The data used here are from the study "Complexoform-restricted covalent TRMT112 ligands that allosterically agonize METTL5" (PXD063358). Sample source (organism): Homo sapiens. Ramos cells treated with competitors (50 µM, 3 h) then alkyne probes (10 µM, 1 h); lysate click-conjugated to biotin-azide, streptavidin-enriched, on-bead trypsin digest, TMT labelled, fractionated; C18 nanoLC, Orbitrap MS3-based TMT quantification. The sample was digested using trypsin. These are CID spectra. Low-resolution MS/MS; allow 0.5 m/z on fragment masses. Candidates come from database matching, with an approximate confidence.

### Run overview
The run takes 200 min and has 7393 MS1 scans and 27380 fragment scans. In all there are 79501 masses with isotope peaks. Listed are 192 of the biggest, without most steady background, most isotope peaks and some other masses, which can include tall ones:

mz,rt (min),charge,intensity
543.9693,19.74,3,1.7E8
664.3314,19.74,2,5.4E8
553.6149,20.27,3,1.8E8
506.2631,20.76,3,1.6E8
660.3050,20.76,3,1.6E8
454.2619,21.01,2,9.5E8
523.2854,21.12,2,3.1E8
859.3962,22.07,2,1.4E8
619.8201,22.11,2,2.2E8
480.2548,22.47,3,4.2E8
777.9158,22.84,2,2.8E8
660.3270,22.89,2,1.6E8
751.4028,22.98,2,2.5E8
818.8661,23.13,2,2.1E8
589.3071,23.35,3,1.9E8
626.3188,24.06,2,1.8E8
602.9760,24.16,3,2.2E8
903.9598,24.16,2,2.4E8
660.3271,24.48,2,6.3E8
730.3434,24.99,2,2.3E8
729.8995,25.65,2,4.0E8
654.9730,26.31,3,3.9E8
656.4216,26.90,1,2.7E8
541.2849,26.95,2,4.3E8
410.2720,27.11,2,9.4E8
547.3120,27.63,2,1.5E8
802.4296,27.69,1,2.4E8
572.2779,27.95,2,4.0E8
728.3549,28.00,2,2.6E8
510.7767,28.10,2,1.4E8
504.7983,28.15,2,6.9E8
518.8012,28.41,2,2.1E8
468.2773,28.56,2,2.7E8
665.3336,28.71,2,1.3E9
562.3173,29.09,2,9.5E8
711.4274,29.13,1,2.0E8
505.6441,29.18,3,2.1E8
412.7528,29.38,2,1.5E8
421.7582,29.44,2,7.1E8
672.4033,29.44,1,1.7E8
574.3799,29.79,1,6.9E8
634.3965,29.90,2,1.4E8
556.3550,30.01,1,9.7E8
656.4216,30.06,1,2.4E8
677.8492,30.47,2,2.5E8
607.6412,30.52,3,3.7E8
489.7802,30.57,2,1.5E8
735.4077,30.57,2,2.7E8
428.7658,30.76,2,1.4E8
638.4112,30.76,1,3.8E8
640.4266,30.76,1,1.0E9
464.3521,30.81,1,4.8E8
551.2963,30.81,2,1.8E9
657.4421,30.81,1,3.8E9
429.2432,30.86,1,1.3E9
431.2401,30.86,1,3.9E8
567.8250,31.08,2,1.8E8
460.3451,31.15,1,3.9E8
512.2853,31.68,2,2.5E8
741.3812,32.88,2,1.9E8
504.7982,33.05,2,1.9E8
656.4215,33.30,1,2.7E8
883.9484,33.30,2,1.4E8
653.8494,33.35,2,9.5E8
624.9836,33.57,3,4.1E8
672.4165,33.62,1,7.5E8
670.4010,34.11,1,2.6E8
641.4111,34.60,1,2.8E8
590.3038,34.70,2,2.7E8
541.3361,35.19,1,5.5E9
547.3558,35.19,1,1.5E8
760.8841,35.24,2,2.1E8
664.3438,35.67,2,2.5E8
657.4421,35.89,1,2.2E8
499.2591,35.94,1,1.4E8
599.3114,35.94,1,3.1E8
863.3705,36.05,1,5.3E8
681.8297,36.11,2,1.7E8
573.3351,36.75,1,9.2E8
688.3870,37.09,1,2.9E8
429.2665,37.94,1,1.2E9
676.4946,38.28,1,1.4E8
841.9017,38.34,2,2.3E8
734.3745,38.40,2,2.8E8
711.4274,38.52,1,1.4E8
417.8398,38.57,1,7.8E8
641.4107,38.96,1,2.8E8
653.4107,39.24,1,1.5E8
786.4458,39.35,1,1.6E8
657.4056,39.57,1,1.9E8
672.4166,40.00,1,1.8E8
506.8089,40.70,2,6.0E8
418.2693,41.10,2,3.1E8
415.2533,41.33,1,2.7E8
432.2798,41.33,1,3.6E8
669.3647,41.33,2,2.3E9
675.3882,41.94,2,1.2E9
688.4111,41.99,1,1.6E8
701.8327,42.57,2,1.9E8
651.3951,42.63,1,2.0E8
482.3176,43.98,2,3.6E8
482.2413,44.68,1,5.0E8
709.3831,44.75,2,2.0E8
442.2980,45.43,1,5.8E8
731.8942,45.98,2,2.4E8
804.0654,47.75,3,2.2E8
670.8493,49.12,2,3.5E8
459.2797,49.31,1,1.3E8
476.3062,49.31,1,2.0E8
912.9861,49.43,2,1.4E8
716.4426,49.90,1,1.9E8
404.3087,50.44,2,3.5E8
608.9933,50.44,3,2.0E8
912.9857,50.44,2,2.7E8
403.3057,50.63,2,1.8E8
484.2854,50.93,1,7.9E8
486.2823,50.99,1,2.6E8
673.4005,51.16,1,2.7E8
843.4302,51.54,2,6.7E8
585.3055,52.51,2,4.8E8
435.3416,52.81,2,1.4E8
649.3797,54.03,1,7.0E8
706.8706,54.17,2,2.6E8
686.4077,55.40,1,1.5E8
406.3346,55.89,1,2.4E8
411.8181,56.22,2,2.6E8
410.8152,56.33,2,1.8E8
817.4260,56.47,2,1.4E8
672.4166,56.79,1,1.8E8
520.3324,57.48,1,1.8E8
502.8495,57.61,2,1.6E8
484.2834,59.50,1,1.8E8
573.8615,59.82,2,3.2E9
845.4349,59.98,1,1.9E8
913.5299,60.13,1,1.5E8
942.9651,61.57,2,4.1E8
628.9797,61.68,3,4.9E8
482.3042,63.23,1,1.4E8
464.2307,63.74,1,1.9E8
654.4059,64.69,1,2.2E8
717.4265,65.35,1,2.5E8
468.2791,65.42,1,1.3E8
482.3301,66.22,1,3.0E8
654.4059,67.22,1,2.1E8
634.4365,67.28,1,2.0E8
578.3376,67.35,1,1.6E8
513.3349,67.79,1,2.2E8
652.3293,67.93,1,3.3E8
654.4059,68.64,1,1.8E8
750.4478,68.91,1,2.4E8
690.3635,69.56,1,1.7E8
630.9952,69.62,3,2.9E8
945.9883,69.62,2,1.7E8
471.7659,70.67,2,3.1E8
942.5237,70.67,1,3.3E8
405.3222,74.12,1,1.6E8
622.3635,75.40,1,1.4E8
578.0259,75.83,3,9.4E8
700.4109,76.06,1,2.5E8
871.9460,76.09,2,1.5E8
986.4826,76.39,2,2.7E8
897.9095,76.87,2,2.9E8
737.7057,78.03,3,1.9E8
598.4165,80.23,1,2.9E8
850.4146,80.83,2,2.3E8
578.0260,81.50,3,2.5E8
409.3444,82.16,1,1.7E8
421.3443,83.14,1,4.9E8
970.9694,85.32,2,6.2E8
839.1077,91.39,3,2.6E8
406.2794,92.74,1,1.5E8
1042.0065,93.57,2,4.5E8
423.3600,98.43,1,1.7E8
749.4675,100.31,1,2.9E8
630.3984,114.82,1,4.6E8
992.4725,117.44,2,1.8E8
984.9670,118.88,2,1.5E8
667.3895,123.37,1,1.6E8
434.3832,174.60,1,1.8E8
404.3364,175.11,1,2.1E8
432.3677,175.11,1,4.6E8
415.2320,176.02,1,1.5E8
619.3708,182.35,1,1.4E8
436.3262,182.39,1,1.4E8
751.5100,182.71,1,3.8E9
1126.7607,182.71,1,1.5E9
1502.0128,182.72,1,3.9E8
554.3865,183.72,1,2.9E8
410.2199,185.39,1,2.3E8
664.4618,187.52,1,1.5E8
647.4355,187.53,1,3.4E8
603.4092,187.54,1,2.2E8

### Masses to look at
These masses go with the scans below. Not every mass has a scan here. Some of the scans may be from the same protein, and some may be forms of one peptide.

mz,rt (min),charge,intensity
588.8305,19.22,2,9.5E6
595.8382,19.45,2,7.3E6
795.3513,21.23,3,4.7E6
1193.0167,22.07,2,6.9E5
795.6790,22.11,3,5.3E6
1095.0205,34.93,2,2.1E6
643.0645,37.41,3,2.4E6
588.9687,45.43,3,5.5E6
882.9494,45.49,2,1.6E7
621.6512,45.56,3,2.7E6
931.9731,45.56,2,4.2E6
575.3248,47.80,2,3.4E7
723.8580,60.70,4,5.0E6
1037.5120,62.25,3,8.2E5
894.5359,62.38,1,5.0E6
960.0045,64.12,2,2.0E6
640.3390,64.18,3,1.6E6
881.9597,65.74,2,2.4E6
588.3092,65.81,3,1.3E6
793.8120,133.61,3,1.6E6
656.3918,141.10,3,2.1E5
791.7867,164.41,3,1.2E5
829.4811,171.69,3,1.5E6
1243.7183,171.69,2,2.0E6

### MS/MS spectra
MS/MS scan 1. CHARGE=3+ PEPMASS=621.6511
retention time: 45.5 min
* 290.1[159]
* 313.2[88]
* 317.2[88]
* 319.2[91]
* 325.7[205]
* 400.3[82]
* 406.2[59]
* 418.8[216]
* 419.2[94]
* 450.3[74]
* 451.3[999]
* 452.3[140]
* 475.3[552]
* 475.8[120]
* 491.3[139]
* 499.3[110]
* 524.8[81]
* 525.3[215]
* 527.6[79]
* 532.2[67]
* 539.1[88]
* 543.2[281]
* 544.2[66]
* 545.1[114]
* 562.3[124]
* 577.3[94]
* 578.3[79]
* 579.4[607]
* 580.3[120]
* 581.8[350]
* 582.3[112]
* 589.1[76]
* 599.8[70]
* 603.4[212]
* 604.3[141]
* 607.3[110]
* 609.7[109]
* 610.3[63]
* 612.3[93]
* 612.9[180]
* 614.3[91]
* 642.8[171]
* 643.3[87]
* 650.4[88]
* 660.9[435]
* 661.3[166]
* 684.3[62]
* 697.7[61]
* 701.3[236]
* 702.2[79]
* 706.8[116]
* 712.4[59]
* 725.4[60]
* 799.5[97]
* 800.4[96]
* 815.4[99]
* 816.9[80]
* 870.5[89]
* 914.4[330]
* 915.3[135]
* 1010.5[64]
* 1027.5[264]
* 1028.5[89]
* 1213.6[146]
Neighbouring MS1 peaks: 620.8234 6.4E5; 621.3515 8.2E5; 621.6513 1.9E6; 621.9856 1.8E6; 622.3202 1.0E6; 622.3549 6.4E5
Ions assigned: y_1 +K[TMTpro] = 451.3; y_2 +Q = 579.4; y_3 +A = 650.4; y_3²⁺ = 325.7; y_5²⁺ +GE = 418.8; y_6²⁺ +L = 475.3; y_7²⁺ +V = 524.8; y_8²⁺ +N = 581.8; y_10²⁺ +SA = 660.9; y_11²⁺ +Q = 725.4; y_13²⁺ +PS = 816.9; b_5 = 543.2; b_7 +SA = 701.3; b_8 +N = 815.4; b_9 +V = 914.4; b_10 +L = 1027.5; b_12 +GE = 1213.6; b_12²⁺ = 607.3; b_13²⁺ +A = 642.8; b_14²⁺ +Q = 706.8; b_6-H2O = 612.3; b_7-NH3 = 684.3; b_10-NH3 = 1010.5; y_1 iso1 = 452.3; b_5 iso1 = 544.2; y_2 iso1 = 580.3; b_7 iso1 = 702.2; b_9 iso1 = 915.3; b_10 iso1 = 1028.5
Proposed peptide: DDPSQSANVLGEAQK[TMTpro]
ID confidence: confident
Protein: Immunoglobulin G-binding protein A (spa, P38507, Staphylococcus aureus), a common contaminant

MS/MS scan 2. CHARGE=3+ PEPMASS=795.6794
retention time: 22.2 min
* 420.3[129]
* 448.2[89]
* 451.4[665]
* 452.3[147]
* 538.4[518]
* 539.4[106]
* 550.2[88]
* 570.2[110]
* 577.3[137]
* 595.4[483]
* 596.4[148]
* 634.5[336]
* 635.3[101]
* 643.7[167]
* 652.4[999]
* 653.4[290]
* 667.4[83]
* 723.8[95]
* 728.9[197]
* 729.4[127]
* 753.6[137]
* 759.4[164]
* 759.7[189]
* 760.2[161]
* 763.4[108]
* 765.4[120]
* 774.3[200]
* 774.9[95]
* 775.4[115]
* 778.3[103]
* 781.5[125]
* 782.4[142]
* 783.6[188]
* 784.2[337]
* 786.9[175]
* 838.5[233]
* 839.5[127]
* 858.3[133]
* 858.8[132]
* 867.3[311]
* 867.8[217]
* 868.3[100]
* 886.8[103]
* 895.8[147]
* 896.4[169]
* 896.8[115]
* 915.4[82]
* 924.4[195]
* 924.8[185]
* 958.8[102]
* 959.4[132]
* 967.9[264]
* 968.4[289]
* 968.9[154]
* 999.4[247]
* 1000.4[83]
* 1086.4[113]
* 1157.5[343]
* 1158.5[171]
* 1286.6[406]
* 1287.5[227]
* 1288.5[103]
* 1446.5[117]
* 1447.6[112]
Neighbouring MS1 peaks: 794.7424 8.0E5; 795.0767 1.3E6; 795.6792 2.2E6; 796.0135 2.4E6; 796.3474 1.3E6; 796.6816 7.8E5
Ions assigned: y_1 +K[TMTpro] = 451.4; y_2 +S = 538.4; y_3 +G = 595.4; y_4 +G = 652.4; y_5 +E = 781.5; y_6 +G = 838.5; y_8²⁺ +C[Carbamidomethyl]T = 550.2; b_1 +[TMTpro]-D = 420.3; b_3 +C[Carbamidomethyl]S = 667.4; b_4 +N[Deamidated] = 782.4; b_6 +GC[Carbamidomethyl] = 999.4; b_7 +S = 1086.4; b_8 +A = 1157.5; b_9 +E = 1286.6; b_9²⁺ = 643.7; b_10 +C[Carbamidomethyl] = 1446.5; b_10²⁺ = 723.8; b_13²⁺ +TGE = 867.3; b_14²⁺ +G = 895.8; b_15²⁺ +G = 924.4; b_16²⁺ +S = 968.4; y_4-H2O = 634.5; b_8-H2O²⁺ = 570.2; b_13-H2O²⁺ = 858.3; b_15-H2O²⁺ = 915.4; b_11²⁺ or y_12²⁺ = 774.3; y_1 iso1 = 452.3; y_2 iso1 = 539.4; y_3 iso1 = 596.4; y_4-H2O iso1 = 635.3; y_4 iso1 = 653.4; b_6 iso1 = 1000.4; b_8 iso1 = 1158.5; b_9 iso1 = 1287.5; b_10 iso1 = 1447.6
Proposed peptide: [TMTpro]-DC[Carbamidomethyl]SN[Deamidated]GC[Carbamidomethyl]SAEC[Carbamidomethyl]TGEGGSK[TMTpro]
ID confidence: confident
Protein: Branched-chain-amino-acid aminotransferase, cytosolic (BCAT1, P54687)

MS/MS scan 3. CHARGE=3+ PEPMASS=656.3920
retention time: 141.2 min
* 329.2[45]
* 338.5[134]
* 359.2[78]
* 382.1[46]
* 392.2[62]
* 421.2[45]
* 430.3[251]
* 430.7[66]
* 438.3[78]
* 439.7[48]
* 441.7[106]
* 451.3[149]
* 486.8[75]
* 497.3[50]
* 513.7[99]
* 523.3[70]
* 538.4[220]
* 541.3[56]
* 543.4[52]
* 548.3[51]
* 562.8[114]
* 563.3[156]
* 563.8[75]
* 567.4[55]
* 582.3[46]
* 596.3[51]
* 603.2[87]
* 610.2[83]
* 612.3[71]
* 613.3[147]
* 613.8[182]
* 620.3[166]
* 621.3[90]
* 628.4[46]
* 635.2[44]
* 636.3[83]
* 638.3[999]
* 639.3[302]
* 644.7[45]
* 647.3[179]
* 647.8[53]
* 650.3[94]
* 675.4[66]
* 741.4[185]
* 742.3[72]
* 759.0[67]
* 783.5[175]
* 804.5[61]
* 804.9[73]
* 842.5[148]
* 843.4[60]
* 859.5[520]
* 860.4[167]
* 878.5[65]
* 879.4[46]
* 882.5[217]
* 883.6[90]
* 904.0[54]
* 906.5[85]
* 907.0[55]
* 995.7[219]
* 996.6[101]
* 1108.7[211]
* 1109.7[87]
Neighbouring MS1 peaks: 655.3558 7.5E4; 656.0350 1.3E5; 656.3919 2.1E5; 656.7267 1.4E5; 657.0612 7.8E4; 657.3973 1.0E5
Ions assigned: y_1 +K[TMTpro] = 451.3; y_2 +S = 538.4; y_3 +H = 675.4; y_3²⁺ = 338.5; y_5 +PS = 859.5; y_5²⁺ = 430.3; y_6²⁺ +L = 486.8; y_7²⁺ +L = 543.4; b_3 +[TMTpro]-LSM = 636.3; b_4 +F = 783.5; b_5 +V = 882.5; b_5²⁺ = 441.7; b_6 +L = 995.7; b_7 +L = 1108.7; b_9²⁺ +PS = 647.3; b_11²⁺ +HS = 759.0; y_5-NH3 = 842.5; b_9-H2O²⁺ or b_9-NH3²⁺ = 638.3; y_5-NH3 iso1 = 843.4; y_5 iso1 = 860.4; b_5 iso1 = 883.6; b_6 iso1 = 996.6; b_7 iso1 = 1109.7
Proposed peptide: [TMTpro]-LSMFVLLPSHSK[TMTpro]
ID confidence: confident
Protein: Serpin B12 (SERPINB12, Q96P63)

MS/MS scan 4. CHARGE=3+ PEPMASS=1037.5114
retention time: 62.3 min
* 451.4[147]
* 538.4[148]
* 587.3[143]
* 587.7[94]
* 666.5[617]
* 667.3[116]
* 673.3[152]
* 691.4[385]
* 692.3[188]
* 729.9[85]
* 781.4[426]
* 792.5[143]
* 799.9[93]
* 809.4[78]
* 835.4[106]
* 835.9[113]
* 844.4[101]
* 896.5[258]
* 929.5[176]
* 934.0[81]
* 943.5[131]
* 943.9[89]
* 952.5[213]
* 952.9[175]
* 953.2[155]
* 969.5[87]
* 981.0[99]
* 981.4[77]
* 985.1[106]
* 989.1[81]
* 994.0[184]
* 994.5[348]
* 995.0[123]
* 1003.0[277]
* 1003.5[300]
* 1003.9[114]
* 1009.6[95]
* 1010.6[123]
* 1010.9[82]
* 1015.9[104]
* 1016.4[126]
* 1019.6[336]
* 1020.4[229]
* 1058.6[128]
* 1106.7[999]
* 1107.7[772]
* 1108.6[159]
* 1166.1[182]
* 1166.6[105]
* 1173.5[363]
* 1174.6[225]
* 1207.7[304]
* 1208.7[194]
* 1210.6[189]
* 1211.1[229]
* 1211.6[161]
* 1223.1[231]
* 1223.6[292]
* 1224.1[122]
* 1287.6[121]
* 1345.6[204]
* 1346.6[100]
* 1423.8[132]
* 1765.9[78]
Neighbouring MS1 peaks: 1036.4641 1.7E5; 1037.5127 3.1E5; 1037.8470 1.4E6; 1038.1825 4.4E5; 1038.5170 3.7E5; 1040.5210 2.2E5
Ions assigned: y_1 +K[TMTpro] = 451.4; y_2 +S = 538.4; y_4 +GA = 666.5; y_5 +D = 781.4; y_6 +D = 896.5; y_7 +L = 1009.6; y_8 +P = 1106.7; y_9 +T = 1207.7; y_11 +SE = 1423.8; y_15 = 1765.9; y_17²⁺ +GD = 969.5; y_21²⁺ = 1211.1; b_4 = 691.4; b_5 +T = 792.5; b_6 +H = 929.5; b_7 +E = 1058.6; b_8 +N[Deamidated] = 1173.5; b_8²⁺ = 587.3; b_10 +GD = 1345.6; b_11²⁺ +L = 729.9; b_14²⁺ +GTA = 844.4; b_16²⁺ +SE = 952.5; b_17²⁺ +T = 1003.0; b_21²⁺ = 1223.1; b_13-H2O²⁺ = 799.9; b_14-H2O²⁺ = 835.4; b_16-H2O²⁺ = 943.5; b_17-H2O²⁺ = 994.0; b_4-H2O or b_10²⁺ = 673.3; b_4 iso1 = 692.3; y_8 iso1 = 1107.7; b_8 iso1 = 1174.6; y_9 iso1 = 1208.7; b_10 iso1 = 1346.6
Proposed peptide: [TMTpro]-AVTDTHEN[Deamidated]GDLGTASETPLDDGASK[TMTpro]
ID confidence: confident
Protein: Golgi-associated PDZ and coiled-coil motif-containing protein (GOPC, Q9HD26)

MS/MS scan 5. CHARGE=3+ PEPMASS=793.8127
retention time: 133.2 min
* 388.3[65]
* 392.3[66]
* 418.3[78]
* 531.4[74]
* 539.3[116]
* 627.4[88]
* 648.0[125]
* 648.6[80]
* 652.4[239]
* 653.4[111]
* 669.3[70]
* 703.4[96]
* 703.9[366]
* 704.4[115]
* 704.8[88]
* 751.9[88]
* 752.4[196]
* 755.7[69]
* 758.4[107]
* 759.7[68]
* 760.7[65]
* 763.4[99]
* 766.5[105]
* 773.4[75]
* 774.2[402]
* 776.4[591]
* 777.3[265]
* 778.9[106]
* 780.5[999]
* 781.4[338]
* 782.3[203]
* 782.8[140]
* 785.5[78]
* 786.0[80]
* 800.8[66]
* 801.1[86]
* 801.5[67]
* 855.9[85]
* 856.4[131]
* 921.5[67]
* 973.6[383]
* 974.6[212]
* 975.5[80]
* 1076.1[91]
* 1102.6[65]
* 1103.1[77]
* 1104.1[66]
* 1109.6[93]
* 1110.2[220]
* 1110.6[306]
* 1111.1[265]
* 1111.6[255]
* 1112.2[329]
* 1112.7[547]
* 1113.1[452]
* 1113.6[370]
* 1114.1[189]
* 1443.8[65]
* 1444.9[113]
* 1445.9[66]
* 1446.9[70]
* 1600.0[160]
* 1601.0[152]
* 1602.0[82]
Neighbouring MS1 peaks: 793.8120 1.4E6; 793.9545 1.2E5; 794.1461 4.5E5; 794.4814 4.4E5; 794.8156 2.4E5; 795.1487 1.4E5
Ions assigned: y_7 = 763.4; y_9 +PL = 973.6; y_10²⁺ +K[TMTpro] = 703.4; y_11²⁺ +P = 751.9; y_12 +P = 1600.0; b_1 +[TMTpro]-S = 392.3; b_2 +F = 539.3; b_3 +L = 652.4; b_4 +Q = 780.5; b_15²⁺ = 1103.1; b_3 iso1 = 653.4; b_4 iso1 = 781.4; y_12 iso1 = 1601.0
Proposed peptide: [TMTpro]-SFLQPPK[TMTpro]PLSSLSTLR
ID confidence: confident
Protein: SLAIN motif-containing protein 1 (SLAIN1, Q8ND83)

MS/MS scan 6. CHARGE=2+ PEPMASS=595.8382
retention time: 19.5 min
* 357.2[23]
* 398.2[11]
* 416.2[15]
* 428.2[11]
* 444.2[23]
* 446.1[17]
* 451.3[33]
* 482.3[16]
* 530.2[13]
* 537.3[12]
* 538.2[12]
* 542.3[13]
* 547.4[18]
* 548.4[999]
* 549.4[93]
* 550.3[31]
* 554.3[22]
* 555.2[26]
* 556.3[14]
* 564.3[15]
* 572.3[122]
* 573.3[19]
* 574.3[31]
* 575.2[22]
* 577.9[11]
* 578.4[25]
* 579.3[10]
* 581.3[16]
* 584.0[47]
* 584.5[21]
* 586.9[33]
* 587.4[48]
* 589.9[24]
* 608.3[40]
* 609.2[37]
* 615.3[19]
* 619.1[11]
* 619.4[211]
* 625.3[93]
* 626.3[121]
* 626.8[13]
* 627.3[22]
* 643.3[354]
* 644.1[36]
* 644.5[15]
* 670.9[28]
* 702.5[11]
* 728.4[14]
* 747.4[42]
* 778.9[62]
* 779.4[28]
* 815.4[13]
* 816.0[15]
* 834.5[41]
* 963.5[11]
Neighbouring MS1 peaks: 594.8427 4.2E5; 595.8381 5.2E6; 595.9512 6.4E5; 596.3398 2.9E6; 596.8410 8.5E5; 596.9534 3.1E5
Ions assigned: y_1 +K[TMTpro] = 451.3; y_2 +P = 548.4; y_3 +A = 619.4; y_4 +Q = 747.4; y_5 +S = 834.5; b_3 +LNE = 357.2; b_4 +S = 444.2; b_5 +Q = 572.3; b_6 +A = 643.3; b_5-H2O = 554.3; b_5-NH3 = 555.2; b_6-H2O = 625.3; b_6-NH3 = 626.3; precursor-H2O²⁺ = 586.9; y_2 iso1 = 549.4; b_5 iso1 = 573.3; b_6 iso1 = 644.1
Proposed peptide: LNESQAPK[TMTpro]
ID confidence: confident
Protein: Immunoglobulin G-binding protein A (spa, P38507, Staphylococcus aureus), a common contaminant

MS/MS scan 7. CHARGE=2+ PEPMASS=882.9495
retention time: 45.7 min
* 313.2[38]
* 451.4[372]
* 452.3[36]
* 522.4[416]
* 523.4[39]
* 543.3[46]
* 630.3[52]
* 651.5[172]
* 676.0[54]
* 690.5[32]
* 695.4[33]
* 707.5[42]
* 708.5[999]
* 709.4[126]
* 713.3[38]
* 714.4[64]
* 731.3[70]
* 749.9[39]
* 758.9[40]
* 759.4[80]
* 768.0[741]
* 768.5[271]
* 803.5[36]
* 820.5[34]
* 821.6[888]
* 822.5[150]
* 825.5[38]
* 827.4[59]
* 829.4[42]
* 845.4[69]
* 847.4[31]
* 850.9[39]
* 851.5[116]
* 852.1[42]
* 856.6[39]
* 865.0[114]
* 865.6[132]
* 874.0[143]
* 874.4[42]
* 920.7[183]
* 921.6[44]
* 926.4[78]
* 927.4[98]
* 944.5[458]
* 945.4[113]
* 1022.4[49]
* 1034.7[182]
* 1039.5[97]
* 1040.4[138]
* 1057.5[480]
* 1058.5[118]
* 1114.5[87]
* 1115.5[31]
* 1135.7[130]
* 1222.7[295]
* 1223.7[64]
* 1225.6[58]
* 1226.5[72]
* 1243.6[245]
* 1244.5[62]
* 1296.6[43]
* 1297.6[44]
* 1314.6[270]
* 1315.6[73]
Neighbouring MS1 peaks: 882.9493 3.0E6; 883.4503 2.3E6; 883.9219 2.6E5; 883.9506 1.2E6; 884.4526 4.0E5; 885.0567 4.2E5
Ions assigned: y_1 +K[TMTpro] = 451.4; y_2 +A = 522.4; y_3 +E = 651.5; y_4 +G = 708.5; y_5 +L = 821.6; y_6 +V = 920.7; y_7 +N = 1034.7; y_8 +T = 1135.7; y_9 +S = 1222.7; y_10²⁺ +Q = 676.0; y_12²⁺ +PS = 768.0; y_13²⁺ +D = 825.5; b_5 = 543.3; b_6 +S = 630.3; b_7 +T = 731.3; b_8 +N = 845.4; b_9 +V = 944.5; b_10 +L = 1057.5; b_11 +G = 1114.5; b_12 +E = 1243.6; b_13 +A = 1314.6; y_4-H2O = 690.5; y_5-H2O = 803.5; b_7-H2O = 713.3; b_7-NH3 = 714.4; b_8-H2O = 827.4; b_9-H2O = 926.4; b_9-NH3 = 927.4; b_10-H2O = 1039.5; b_10-NH3 = 1040.4; b_12-H2O = 1225.6; b_12-NH3 = 1226.5; b_13-H2O = 1296.6; b_13-NH3 = 1297.6; precursor-H2O²⁺ = 874.0; y_1 iso1 = 452.3; y_2 iso1 = 523.4; y_4 iso1 = 709.4; y_5 iso1 = 822.5; y_6 iso1 = 921.6; b_9 iso1 = 945.4; b_10 iso1 = 1058.5; b_11 iso1 = 1115.5; y_9 iso1 = 1223.7; b_12 iso1 = 1244.5; b_13 iso1 = 1315.6
Proposed peptide: DDPSQSTNVLGEAK[TMTpro]
ID confidence: confident
Protein: Immunoglobulin G-binding protein A (spa, P38507, Staphylococcus aureus), a common contaminant

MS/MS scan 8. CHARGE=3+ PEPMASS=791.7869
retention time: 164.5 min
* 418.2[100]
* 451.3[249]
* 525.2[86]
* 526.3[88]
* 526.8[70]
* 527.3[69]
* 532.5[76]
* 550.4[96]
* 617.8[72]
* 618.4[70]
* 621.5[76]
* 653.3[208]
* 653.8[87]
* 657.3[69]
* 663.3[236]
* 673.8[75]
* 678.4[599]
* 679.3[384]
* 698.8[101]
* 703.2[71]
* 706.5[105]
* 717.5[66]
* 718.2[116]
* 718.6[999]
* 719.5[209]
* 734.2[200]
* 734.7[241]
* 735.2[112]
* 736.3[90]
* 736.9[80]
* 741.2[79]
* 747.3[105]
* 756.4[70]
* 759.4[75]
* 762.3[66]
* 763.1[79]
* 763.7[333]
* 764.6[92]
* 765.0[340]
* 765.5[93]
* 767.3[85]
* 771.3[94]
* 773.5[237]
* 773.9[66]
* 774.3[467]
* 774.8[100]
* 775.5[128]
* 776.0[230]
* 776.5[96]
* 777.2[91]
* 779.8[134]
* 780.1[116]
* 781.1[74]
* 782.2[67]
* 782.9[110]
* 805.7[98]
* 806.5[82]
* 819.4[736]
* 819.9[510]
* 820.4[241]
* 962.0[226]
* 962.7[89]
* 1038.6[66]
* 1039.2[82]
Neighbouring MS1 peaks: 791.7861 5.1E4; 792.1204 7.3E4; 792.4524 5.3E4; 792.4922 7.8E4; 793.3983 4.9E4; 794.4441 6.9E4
Ions assigned: y_1 +K[TMTpro] = 451.3; y_2 +V = 550.4; y_3 +A = 621.5; y_4 +P = 718.6; y_8²⁺ = 525.2; b_1 +[TMTpro]-L = 418.2; b_8²⁺ = 663.3; b_9²⁺ +A = 698.8; b_10²⁺ +A = 734.7; b_15²⁺ = 962.0; b_4-NH3 = 773.5; b_11-H2O²⁺ = 776.0; b_12-H2O²⁺ = 819.4; y_4 iso1 = 719.5
Proposed peptide: [TMTpro]-LPFQYVLC[Carbamidomethyl]AATSPAVK[TMTpro]
ID confidence: probable
Protein: Alpha-globin transcription factor CP2 (TFCP2, Q12800)

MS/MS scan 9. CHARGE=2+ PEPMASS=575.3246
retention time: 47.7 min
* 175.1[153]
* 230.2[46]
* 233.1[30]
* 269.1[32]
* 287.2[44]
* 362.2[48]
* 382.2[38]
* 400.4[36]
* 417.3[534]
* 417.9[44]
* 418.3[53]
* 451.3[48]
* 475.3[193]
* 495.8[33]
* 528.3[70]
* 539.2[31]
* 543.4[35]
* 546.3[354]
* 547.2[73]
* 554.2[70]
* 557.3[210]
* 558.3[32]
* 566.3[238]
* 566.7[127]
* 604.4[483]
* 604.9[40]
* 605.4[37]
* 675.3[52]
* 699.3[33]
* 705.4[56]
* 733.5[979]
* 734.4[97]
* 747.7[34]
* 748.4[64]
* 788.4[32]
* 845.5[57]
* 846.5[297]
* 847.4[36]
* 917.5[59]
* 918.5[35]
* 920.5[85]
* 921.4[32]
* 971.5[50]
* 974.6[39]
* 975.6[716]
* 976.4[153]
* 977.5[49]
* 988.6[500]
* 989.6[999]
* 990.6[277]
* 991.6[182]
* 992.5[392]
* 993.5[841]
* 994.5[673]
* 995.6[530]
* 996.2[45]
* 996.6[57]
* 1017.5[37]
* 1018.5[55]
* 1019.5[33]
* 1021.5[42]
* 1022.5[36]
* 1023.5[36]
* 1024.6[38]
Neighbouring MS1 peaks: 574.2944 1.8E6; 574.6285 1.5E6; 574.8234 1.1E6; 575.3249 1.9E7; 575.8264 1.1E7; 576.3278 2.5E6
Ions assigned: y_1 +R = 175.1; y_3 +LE = 417.3; y_4 +E = 546.3; y_6 +LE = 788.4; b_1 +[TMTpro]-G = 362.2; b_2 +L = 475.3; b_3 +E = 604.4; b_4 +E = 733.5; b_5 +L = 846.5; b_6 +E = 975.6; y_2-NH3 = 287.2; y_4-H2O = 528.3; a_4 = 705.4; precursor-H2O²⁺ = 566.3; y_4 iso1 = 547.2; b_4 iso1 = 734.4; b_5 iso1 = 847.4; b_6 iso1 = 976.4
Proposed peptide: [TMTpro]-GLEELER
ID confidence: confident
Protein: Serpin B12 (SERPINB12, Q96P63)

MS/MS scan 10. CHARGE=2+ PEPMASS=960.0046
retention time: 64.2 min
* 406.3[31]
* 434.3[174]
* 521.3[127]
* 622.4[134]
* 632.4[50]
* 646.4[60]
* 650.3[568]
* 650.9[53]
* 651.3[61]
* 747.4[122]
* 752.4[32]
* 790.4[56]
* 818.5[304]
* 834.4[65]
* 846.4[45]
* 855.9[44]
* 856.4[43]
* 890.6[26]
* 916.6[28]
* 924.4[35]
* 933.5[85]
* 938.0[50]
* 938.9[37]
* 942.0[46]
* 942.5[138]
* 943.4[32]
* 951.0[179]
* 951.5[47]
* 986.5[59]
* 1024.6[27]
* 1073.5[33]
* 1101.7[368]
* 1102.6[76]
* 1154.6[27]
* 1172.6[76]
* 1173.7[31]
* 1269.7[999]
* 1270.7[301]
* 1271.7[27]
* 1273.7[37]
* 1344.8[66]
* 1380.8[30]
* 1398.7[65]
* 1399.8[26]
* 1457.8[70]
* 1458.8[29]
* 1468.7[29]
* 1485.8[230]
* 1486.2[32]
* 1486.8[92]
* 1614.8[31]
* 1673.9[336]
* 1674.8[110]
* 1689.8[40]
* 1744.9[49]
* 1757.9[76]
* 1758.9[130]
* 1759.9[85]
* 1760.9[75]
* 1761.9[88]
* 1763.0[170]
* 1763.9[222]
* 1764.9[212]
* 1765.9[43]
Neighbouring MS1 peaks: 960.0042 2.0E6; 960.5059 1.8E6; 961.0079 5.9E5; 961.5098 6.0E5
Ions assigned: y_6 = 646.4; y_8 +VT = 846.4; y_9 +S = 933.5; y_11 +PA = 1101.7; y_13 +PA = 1269.7; y_14 +E = 1398.7; y_15 +S = 1485.8; b_1 +[TMTpro]-E = 434.3; b_2 +S = 521.3; b_3 +E = 650.3; b_5 +PA = 818.5; b_8 +PAS = 1073.5; b_10 +VT = 1273.7; b_11 +A = 1344.8; b_12 +L = 1457.8; b_14 +TD = 1673.9; b_15 +A = 1744.9; y_14-H2O = 1380.8; y_15-NH3 = 1468.7; b_3-H2O = 632.4; a_1 = 406.3; a_3 = 622.4; a_5 = 790.4; b_4 or y_7 = 747.4; precursor-H2O²⁺ = 951.0; y_11 iso1 = 1102.6; y_13 iso1 = 1270.7; y_14 iso1 = 1399.8; b_12 iso1 = 1458.8; b_14 iso1 = 1674.8
Proposed peptide: [TMTpro]-ESEPAPASVTALTDAR
ID confidence: confident
Protein: Heat shock factor protein 1 (HSF1, Q00613)

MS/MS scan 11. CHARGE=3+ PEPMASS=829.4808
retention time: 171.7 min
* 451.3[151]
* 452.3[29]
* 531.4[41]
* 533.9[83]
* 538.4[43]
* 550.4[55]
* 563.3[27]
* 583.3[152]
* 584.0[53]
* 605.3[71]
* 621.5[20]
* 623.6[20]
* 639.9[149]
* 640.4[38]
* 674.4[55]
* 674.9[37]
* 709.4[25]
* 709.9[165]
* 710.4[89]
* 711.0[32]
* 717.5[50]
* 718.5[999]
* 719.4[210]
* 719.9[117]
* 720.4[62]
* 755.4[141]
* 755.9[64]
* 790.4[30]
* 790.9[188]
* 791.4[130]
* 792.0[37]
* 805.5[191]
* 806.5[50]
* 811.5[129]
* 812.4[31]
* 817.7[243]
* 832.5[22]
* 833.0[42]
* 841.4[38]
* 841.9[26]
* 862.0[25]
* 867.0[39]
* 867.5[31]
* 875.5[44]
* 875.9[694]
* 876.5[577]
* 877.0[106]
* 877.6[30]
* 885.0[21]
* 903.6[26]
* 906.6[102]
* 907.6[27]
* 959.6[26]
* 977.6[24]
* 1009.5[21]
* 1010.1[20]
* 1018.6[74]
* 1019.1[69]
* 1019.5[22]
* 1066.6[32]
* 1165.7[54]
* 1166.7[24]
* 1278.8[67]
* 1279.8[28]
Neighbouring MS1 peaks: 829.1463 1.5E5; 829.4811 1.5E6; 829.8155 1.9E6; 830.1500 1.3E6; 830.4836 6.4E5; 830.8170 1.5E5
Relative to scan 8, the neutral mass is about 113.08 Da heavier. The peaks in common include scan 8's y_1, y_2, y_3 and y_4. Shifted by that mass, divided by the ion's charge: that scan's b_1 to 531.4 (b_2 here), b_8²⁺ to 719.9 (b_9²⁺ here), b_9²⁺ to 755.4 (b_10²⁺ here), b_10²⁺ to 790.9 (b_11²⁺ here), b_15²⁺ to 1018.6 (b_16²⁺ here).
Ions assigned: y_1 +K[TMTpro] = 451.3; y_2 +V = 550.4; y_3 +A = 621.5; y_4 +P = 718.5; y_5 +S = 805.5; y_6 +T = 906.6; y_7 +A = 977.6; b_2 +[TMTpro]-IL = 531.4; b_5 +PFQ = 903.6; b_6 +Y = 1066.6; b_6²⁺ = 533.9; b_7 +V = 1165.7; b_7²⁺ = 583.3; b_8 +L = 1278.8; b_8²⁺ = 639.9; b_9²⁺ +C[Carbamidomethyl] = 719.9; b_10²⁺ +A = 755.4; b_11²⁺ +A = 790.9; b_12²⁺ +T = 841.4; b_13²⁺ +S = 885.0; b_16²⁺ +PAV = 1018.6; y_7-H2O = 959.6; b_13-H2O²⁺ = 875.9; y_1 iso1 = 452.3; y_4 iso1 = 719.4; y_5 iso1 = 806.5; y_6 iso1 = 907.6; b_7 iso1 = 1166.7; b_8 iso1 = 1279.8
Proposed peptide: [TMTpro]-ILPFQYVLC[Carbamidomethyl]AATSPAVK[TMTpro]
ID confidence: confident
Protein: Alpha-globin transcription factor CP2 (TFCP2, Q12800)

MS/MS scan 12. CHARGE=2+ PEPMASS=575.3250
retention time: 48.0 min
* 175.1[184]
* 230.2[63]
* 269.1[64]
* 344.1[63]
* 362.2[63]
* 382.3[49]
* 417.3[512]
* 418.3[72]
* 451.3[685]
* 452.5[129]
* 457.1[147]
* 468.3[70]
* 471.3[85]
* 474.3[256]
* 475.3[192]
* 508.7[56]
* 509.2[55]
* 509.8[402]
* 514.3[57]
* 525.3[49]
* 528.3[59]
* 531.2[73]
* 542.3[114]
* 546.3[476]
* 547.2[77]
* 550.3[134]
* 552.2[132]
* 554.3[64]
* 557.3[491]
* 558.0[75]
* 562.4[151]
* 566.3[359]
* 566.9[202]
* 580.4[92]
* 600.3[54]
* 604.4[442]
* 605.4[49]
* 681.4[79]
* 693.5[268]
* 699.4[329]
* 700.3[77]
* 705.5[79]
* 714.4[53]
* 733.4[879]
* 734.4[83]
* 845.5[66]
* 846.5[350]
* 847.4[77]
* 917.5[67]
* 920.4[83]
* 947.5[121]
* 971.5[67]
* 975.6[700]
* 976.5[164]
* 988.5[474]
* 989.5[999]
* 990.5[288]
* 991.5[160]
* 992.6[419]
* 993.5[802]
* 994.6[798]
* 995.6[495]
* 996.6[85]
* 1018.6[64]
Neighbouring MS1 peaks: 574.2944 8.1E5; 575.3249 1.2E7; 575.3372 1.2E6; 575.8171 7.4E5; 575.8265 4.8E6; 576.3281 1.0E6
The same precursor as scan 9 and at about the same time. Recurring here: scan 9's b_2, b_3, b_4, b_5, b_6, y_1, y_3 and y_4.
Ions assigned: y_1 +R = 175.1; y_3 +LE = 417.3; y_4 +E = 546.3; b_1 +[TMTpro]-G = 362.2; b_2 +L = 475.3; b_3 +E = 604.4; b_4 +E = 733.4; b_5 +L = 846.5; b_6 +E = 975.6; y_4-H2O = 528.3; a_4 = 705.5; a_6 = 947.5; precursor-H2O²⁺ = 566.3; y_3 iso1 = 418.3; y_4 iso1 = 547.2; b_3 iso1 = 605.4; b_4 iso1 = 734.4; b_5 iso1 = 847.4; b_6 iso1 = 976.5
Proposed peptide: [TMTpro]-GLEELER
ID confidence: probable
Protein: Serpin B12 (SERPINB12, Q96P63)

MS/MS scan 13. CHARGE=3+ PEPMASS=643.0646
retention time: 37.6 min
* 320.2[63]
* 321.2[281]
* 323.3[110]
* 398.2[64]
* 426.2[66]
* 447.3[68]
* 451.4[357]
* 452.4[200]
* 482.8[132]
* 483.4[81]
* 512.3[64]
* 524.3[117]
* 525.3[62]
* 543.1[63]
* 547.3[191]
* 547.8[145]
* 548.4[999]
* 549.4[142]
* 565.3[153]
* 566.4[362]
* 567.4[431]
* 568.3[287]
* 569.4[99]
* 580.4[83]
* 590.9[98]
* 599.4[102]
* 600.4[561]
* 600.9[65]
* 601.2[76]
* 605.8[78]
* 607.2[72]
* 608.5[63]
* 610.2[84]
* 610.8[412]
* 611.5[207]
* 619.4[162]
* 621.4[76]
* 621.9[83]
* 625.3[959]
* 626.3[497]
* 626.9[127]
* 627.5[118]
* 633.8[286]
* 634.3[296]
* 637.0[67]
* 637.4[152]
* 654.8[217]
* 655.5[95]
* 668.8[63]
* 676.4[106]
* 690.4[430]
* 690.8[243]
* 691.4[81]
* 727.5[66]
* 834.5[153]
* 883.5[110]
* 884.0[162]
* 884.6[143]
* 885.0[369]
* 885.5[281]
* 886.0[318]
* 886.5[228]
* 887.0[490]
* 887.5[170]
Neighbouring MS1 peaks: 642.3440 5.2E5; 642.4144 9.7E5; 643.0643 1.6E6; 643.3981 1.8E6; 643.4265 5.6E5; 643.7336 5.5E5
Relative to scan 6, the neutral mass is about 736.51 Da heavier. Recurring here: that scan's y_1, y_2, y_3 and y_5.
Ions assigned: y_1 +K[TMTpro] = 451.4; y_2 +P = 548.4; y_3 +A = 619.4; y_5 +SQ = 834.5; b_4²⁺ = 547.3; b_5²⁺ +S = 590.9; b_6²⁺ +Q = 654.8; b_7²⁺ +A = 690.4; y_2 iso1 = 549.4
Proposed peptide: [TMTpro]-K[TMTpro]LNESQAPK[TMTpro]
ID confidence: confident
Protein: Immunoglobulin G-binding protein A (spa, P38507, Staphylococcus aureus), a common contaminant

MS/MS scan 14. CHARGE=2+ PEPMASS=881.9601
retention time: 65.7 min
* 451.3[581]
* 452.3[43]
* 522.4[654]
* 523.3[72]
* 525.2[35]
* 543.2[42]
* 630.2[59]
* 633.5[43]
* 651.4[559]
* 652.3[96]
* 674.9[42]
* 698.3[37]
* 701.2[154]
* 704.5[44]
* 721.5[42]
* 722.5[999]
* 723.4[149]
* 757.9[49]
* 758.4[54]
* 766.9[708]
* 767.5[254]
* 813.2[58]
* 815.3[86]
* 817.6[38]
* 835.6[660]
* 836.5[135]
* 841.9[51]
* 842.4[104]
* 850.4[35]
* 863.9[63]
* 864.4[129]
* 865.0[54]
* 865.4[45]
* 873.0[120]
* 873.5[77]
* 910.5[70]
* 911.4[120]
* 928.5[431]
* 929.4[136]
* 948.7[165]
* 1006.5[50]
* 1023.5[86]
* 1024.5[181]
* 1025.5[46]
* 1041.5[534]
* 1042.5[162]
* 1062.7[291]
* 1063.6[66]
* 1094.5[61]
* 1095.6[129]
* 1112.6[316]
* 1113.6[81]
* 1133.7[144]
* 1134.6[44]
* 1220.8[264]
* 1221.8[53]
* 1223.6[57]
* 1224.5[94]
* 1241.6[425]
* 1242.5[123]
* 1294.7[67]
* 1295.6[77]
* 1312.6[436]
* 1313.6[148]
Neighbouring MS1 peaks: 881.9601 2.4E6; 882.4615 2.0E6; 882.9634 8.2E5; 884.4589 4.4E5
Ions assigned: y_1 +K[TMTpro] = 451.3; y_2 +A = 522.4; y_3 +E = 651.4; y_4 +A = 722.5; y_5 +L = 835.6; y_6 +L = 948.7; y_7 +N = 1062.7; y_8 +A = 1133.7; y_9 +S = 1220.8; y_10²⁺ +Q = 674.9; y_12²⁺ +PS = 766.9; b_5 = 543.2; b_6 +S = 630.2; b_7 +A = 701.2; b_8 +N = 815.3; b_9 +L = 928.5; b_10 +L = 1041.5; b_11 +A = 1112.6; b_12 +E = 1241.6; b_13 +A = 1312.6; y_3-H2O = 633.5; y_4-H2O = 704.5; y_5-H2O = 817.6; b_5-H2O = 525.2; b_9-H2O = 910.5; b_9-NH3 = 911.4; b_10-H2O = 1023.5; b_10-NH3 = 1024.5; b_11-H2O = 1094.5; b_11-NH3 = 1095.6; b_12-H2O = 1223.6; b_12-NH3 = 1224.5; b_13-H2O = 1294.7; b_13-NH3 = 1295.6; precursor-H2O²⁺ = 873.0; y_1 iso1 = 452.3; y_2 iso1 = 523.3; y_3 iso1 = 652.3; y_4 iso1 = 723.4; y_5 iso1 = 836.5; b_9 iso1 = 929.4; b_10-NH3 iso1 = 1025.5; b_10 iso1 = 1042.5; y_7 iso1 = 1063.6; b_11 iso1 = 1113.6; y_8 iso1 = 1134.6; y_9 iso1 = 1221.8; b_12 iso1 = 1242.5; b_13 iso1 = 1313.6
Proposed peptide: DDPSQSANLLAEAK[TMTpro]
ID confidence: confident
Protein: Immunoglobulin G-binding protein A (spa, P38507, Staphylococcus aureus), a common contaminant

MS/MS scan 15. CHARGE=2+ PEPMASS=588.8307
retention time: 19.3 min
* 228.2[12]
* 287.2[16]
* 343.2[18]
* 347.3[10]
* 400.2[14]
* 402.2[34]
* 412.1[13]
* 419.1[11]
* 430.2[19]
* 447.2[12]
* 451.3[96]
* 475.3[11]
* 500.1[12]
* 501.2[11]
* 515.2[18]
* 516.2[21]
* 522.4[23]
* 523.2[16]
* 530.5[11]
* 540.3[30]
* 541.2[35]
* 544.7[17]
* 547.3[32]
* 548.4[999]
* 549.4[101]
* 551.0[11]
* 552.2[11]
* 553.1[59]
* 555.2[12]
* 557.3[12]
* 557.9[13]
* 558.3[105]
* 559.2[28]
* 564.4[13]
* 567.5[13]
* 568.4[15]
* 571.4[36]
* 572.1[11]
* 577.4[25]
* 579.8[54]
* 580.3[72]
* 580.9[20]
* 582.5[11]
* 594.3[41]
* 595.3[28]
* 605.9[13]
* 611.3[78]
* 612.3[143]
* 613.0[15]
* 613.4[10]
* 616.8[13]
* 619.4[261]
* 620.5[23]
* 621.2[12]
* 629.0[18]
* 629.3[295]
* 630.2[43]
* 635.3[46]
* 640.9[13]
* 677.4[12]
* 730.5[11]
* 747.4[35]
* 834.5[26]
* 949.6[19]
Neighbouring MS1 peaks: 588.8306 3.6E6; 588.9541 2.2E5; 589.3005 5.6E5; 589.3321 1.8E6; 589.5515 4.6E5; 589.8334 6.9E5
Ions assigned: y_1 +K[TMTpro] = 451.3; y_2 +P = 548.4; y_3 +A = 619.4; y_4 +Q = 747.4; y_5 +S = 834.5; b_5 = 558.3; b_6 +A = 629.3; b_5-H2O = 540.3; b_5-NH3 = 541.2; b_6-H2O = 611.3; b_6-NH3 = 612.3; a_4 = 402.2; y_2 iso1 = 549.4; b_5 iso1 = 559.2; y_3 iso1 = 620.5; b_6 iso1 = 630.2
Proposed peptide: LNDSQAPK[TMTpro]
ID confidence: confident
Protein: Immunoglobulin G-binding protein A (spa, P38507, Staphylococcus aureus), a common contaminant

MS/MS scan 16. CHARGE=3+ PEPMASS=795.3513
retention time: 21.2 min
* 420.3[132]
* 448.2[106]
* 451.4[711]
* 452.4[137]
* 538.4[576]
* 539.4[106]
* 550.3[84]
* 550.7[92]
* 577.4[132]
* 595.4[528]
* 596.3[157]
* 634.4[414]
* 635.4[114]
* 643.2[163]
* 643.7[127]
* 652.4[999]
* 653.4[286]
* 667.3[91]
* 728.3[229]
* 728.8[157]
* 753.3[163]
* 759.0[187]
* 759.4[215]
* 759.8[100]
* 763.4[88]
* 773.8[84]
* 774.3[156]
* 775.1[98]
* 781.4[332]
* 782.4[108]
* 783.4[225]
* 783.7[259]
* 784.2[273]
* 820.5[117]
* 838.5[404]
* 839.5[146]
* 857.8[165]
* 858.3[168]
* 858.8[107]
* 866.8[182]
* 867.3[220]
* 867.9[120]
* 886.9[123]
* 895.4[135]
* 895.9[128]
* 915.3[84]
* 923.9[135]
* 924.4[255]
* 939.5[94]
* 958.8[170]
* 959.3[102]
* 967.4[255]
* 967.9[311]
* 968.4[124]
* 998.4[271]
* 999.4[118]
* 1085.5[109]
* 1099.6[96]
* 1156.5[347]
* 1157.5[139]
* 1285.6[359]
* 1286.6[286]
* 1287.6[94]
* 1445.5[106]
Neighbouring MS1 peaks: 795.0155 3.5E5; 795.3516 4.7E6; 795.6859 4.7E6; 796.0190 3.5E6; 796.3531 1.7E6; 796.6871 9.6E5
Against scan 2, this peptide measures about 0.98 Da lighter. Shared peaks include that scan's b_14²⁺, b_15²⁺, y_1, y_2, y_3, y_4, y_6 and y_8²⁺.
Ions assigned: y_1 +K[TMTpro] = 451.4; y_2 +S = 538.4; y_3 +G = 595.4; y_4 +G = 652.4; y_6 +GE = 838.5; y_7 +T = 939.5; y_8 +C[Carbamidomethyl] = 1099.6; y_8²⁺ = 550.3; b_1 +[TMTpro]-D = 420.3; b_3 +C[Carbamidomethyl]S = 667.3; b_6 +NGC[Carbamidomethyl] = 998.4; b_7 +S = 1085.5; b_8 +A = 1156.5; b_9 +E = 1285.6; b_9²⁺ = 643.2; b_10 +C[Carbamidomethyl] = 1445.5; b_13²⁺ +TGE = 866.8; b_14²⁺ +G = 895.4; b_15²⁺ +G = 923.9; b_16²⁺ +S = 967.4; y_3-H2O = 577.4; y_6-H2O = 820.5; b_13-H2O²⁺ = 857.8; b_9-H2O²⁺ or y_4-H2O = 634.4; b_4-H2O or y_5-H2O = 763.4; y_12²⁺ or b_11²⁺ = 773.8; b_4 or y_5 = 781.4; y_1 iso1 = 452.4; y_2 iso1 = 539.4; y_3 iso1 = 596.3; y_4 iso1 = 653.4; y_6 iso1 = 839.5; b_6 iso1 = 999.4; b_8 iso1 = 1157.5; b_9 iso1 = 1286.6
Proposed peptide: [TMTpro]-DC[Carbamidomethyl]SNGC[Carbamidomethyl]SAEC[Carbamidomethyl]TGEGGSK[TMTpro]
ID confidence: confident
Protein: Branched-chain-amino-acid aminotransferase, cytosolic (BCAT1, P54687)

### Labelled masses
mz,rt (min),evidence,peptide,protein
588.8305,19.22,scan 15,LNDSQAPK[TMTpro],"spa of Staphylococcus aureus, a contaminant"
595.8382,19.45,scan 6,LNESQAPK[TMTpro],"spa of Staphylococcus aureus, a contaminant"
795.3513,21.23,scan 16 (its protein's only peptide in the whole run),[TMTpro]-DC[Carbamidomethyl]SNGC[Carbamidomethyl]SAEC[Carbamidomethyl]TGEGGSK[TMTpro],BCAT1 (rests on one peptide)
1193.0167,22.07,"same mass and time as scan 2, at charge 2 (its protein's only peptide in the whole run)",[TMTpro]-DC[Carbamidomethyl]SN[Deamidated]GC[Carbamidomethyl]SAEC[Carbamidomethyl]TGEGGSK[TMTpro],BCAT1 (rests on one peptide)
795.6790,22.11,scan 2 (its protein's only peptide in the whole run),[TMTpro]-DC[Carbamidomethyl]SN[Deamidated]GC[Carbamidomethyl]SAEC[Carbamidomethyl]TGEGGSK[TMTpro],BCAT1 (rests on one peptide)
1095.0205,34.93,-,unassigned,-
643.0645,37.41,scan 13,[TMTpro]-K[TMTpro]LNESQAPK[TMTpro],"spa of Staphylococcus aureus, a contaminant"
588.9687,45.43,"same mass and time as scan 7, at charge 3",DDPSQSTNVLGEAK[TMTpro],"spa of Staphylococcus aureus, a contaminant"
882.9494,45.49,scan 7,DDPSQSTNVLGEAK[TMTpro],"spa of Staphylococcus aureus, a contaminant"
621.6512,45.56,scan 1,DDPSQSANVLGEAQK[TMTpro],"spa of Staphylococcus aureus, a contaminant"
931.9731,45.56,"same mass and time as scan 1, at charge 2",DDPSQSANVLGEAQK[TMTpro],"spa of Staphylococcus aureus, a contaminant"
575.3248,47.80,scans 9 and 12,[TMTpro]-GLEELER,SERPINB12
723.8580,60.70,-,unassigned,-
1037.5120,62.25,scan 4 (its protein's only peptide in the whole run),[TMTpro]-AVTDTHEN[Deamidated]GDLGTASETPLDDGASK[TMTpro],GOPC (rests on one peptide)
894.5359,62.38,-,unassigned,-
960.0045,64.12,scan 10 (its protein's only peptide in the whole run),[TMTpro]-ESEPAPASVTALTDAR,HSF1 (rests on one peptide)
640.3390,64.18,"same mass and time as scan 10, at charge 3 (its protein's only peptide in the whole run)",[TMTpro]-ESEPAPASVTALTDAR,HSF1 (rests on one peptide)
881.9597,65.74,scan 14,DDPSQSANLLAEAK[TMTpro],"spa of Staphylococcus aureus, a contaminant"
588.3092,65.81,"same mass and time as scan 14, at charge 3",DDPSQSANLLAEAK[TMTpro],"spa of Staphylococcus aureus, a contaminant"
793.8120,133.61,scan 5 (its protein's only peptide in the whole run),[TMTpro]-SFLQPPK[TMTpro]PLSSLSTLR,SLAIN1 (rests on one peptide)
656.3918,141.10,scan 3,[TMTpro]-LSMFVLLPSHSK[TMTpro],SERPINB12
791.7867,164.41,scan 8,[TMTpro]-LPFQYVLC[Carbamidomethyl]AATSPAVK[TMTpro],TFCP2
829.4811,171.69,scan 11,[TMTpro]-ILPFQYVLC[Carbamidomethyl]AATSPAVK[TMTpro],TFCP2
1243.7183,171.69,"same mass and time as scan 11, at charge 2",[TMTpro]-ILPFQYVLC[Carbamidomethyl]AATSPAVK[TMTpro],TFCP2

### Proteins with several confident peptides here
- Scans 1, 6, 7, 13, 14 and 15: 6 peptides of Immunoglobulin G-binding protein A (spa, P38507, Staphylococcus aureus), a common contaminant. These scans cover residues 70-92, 131-153 and 189-202 of its 508 residues.
- Scans 3, 9 and 12: 2 peptides of Serpin B12 (SERPINB12, Q96P63). These scans cover residues 252-263 and 268-274 of its 405 residues.
- Scans 8 and 11: 2 peptides of Alpha-globin transcription factor CP2 (TFCP2, Q12800). These scans cover residues 64-80 of its 502 residues.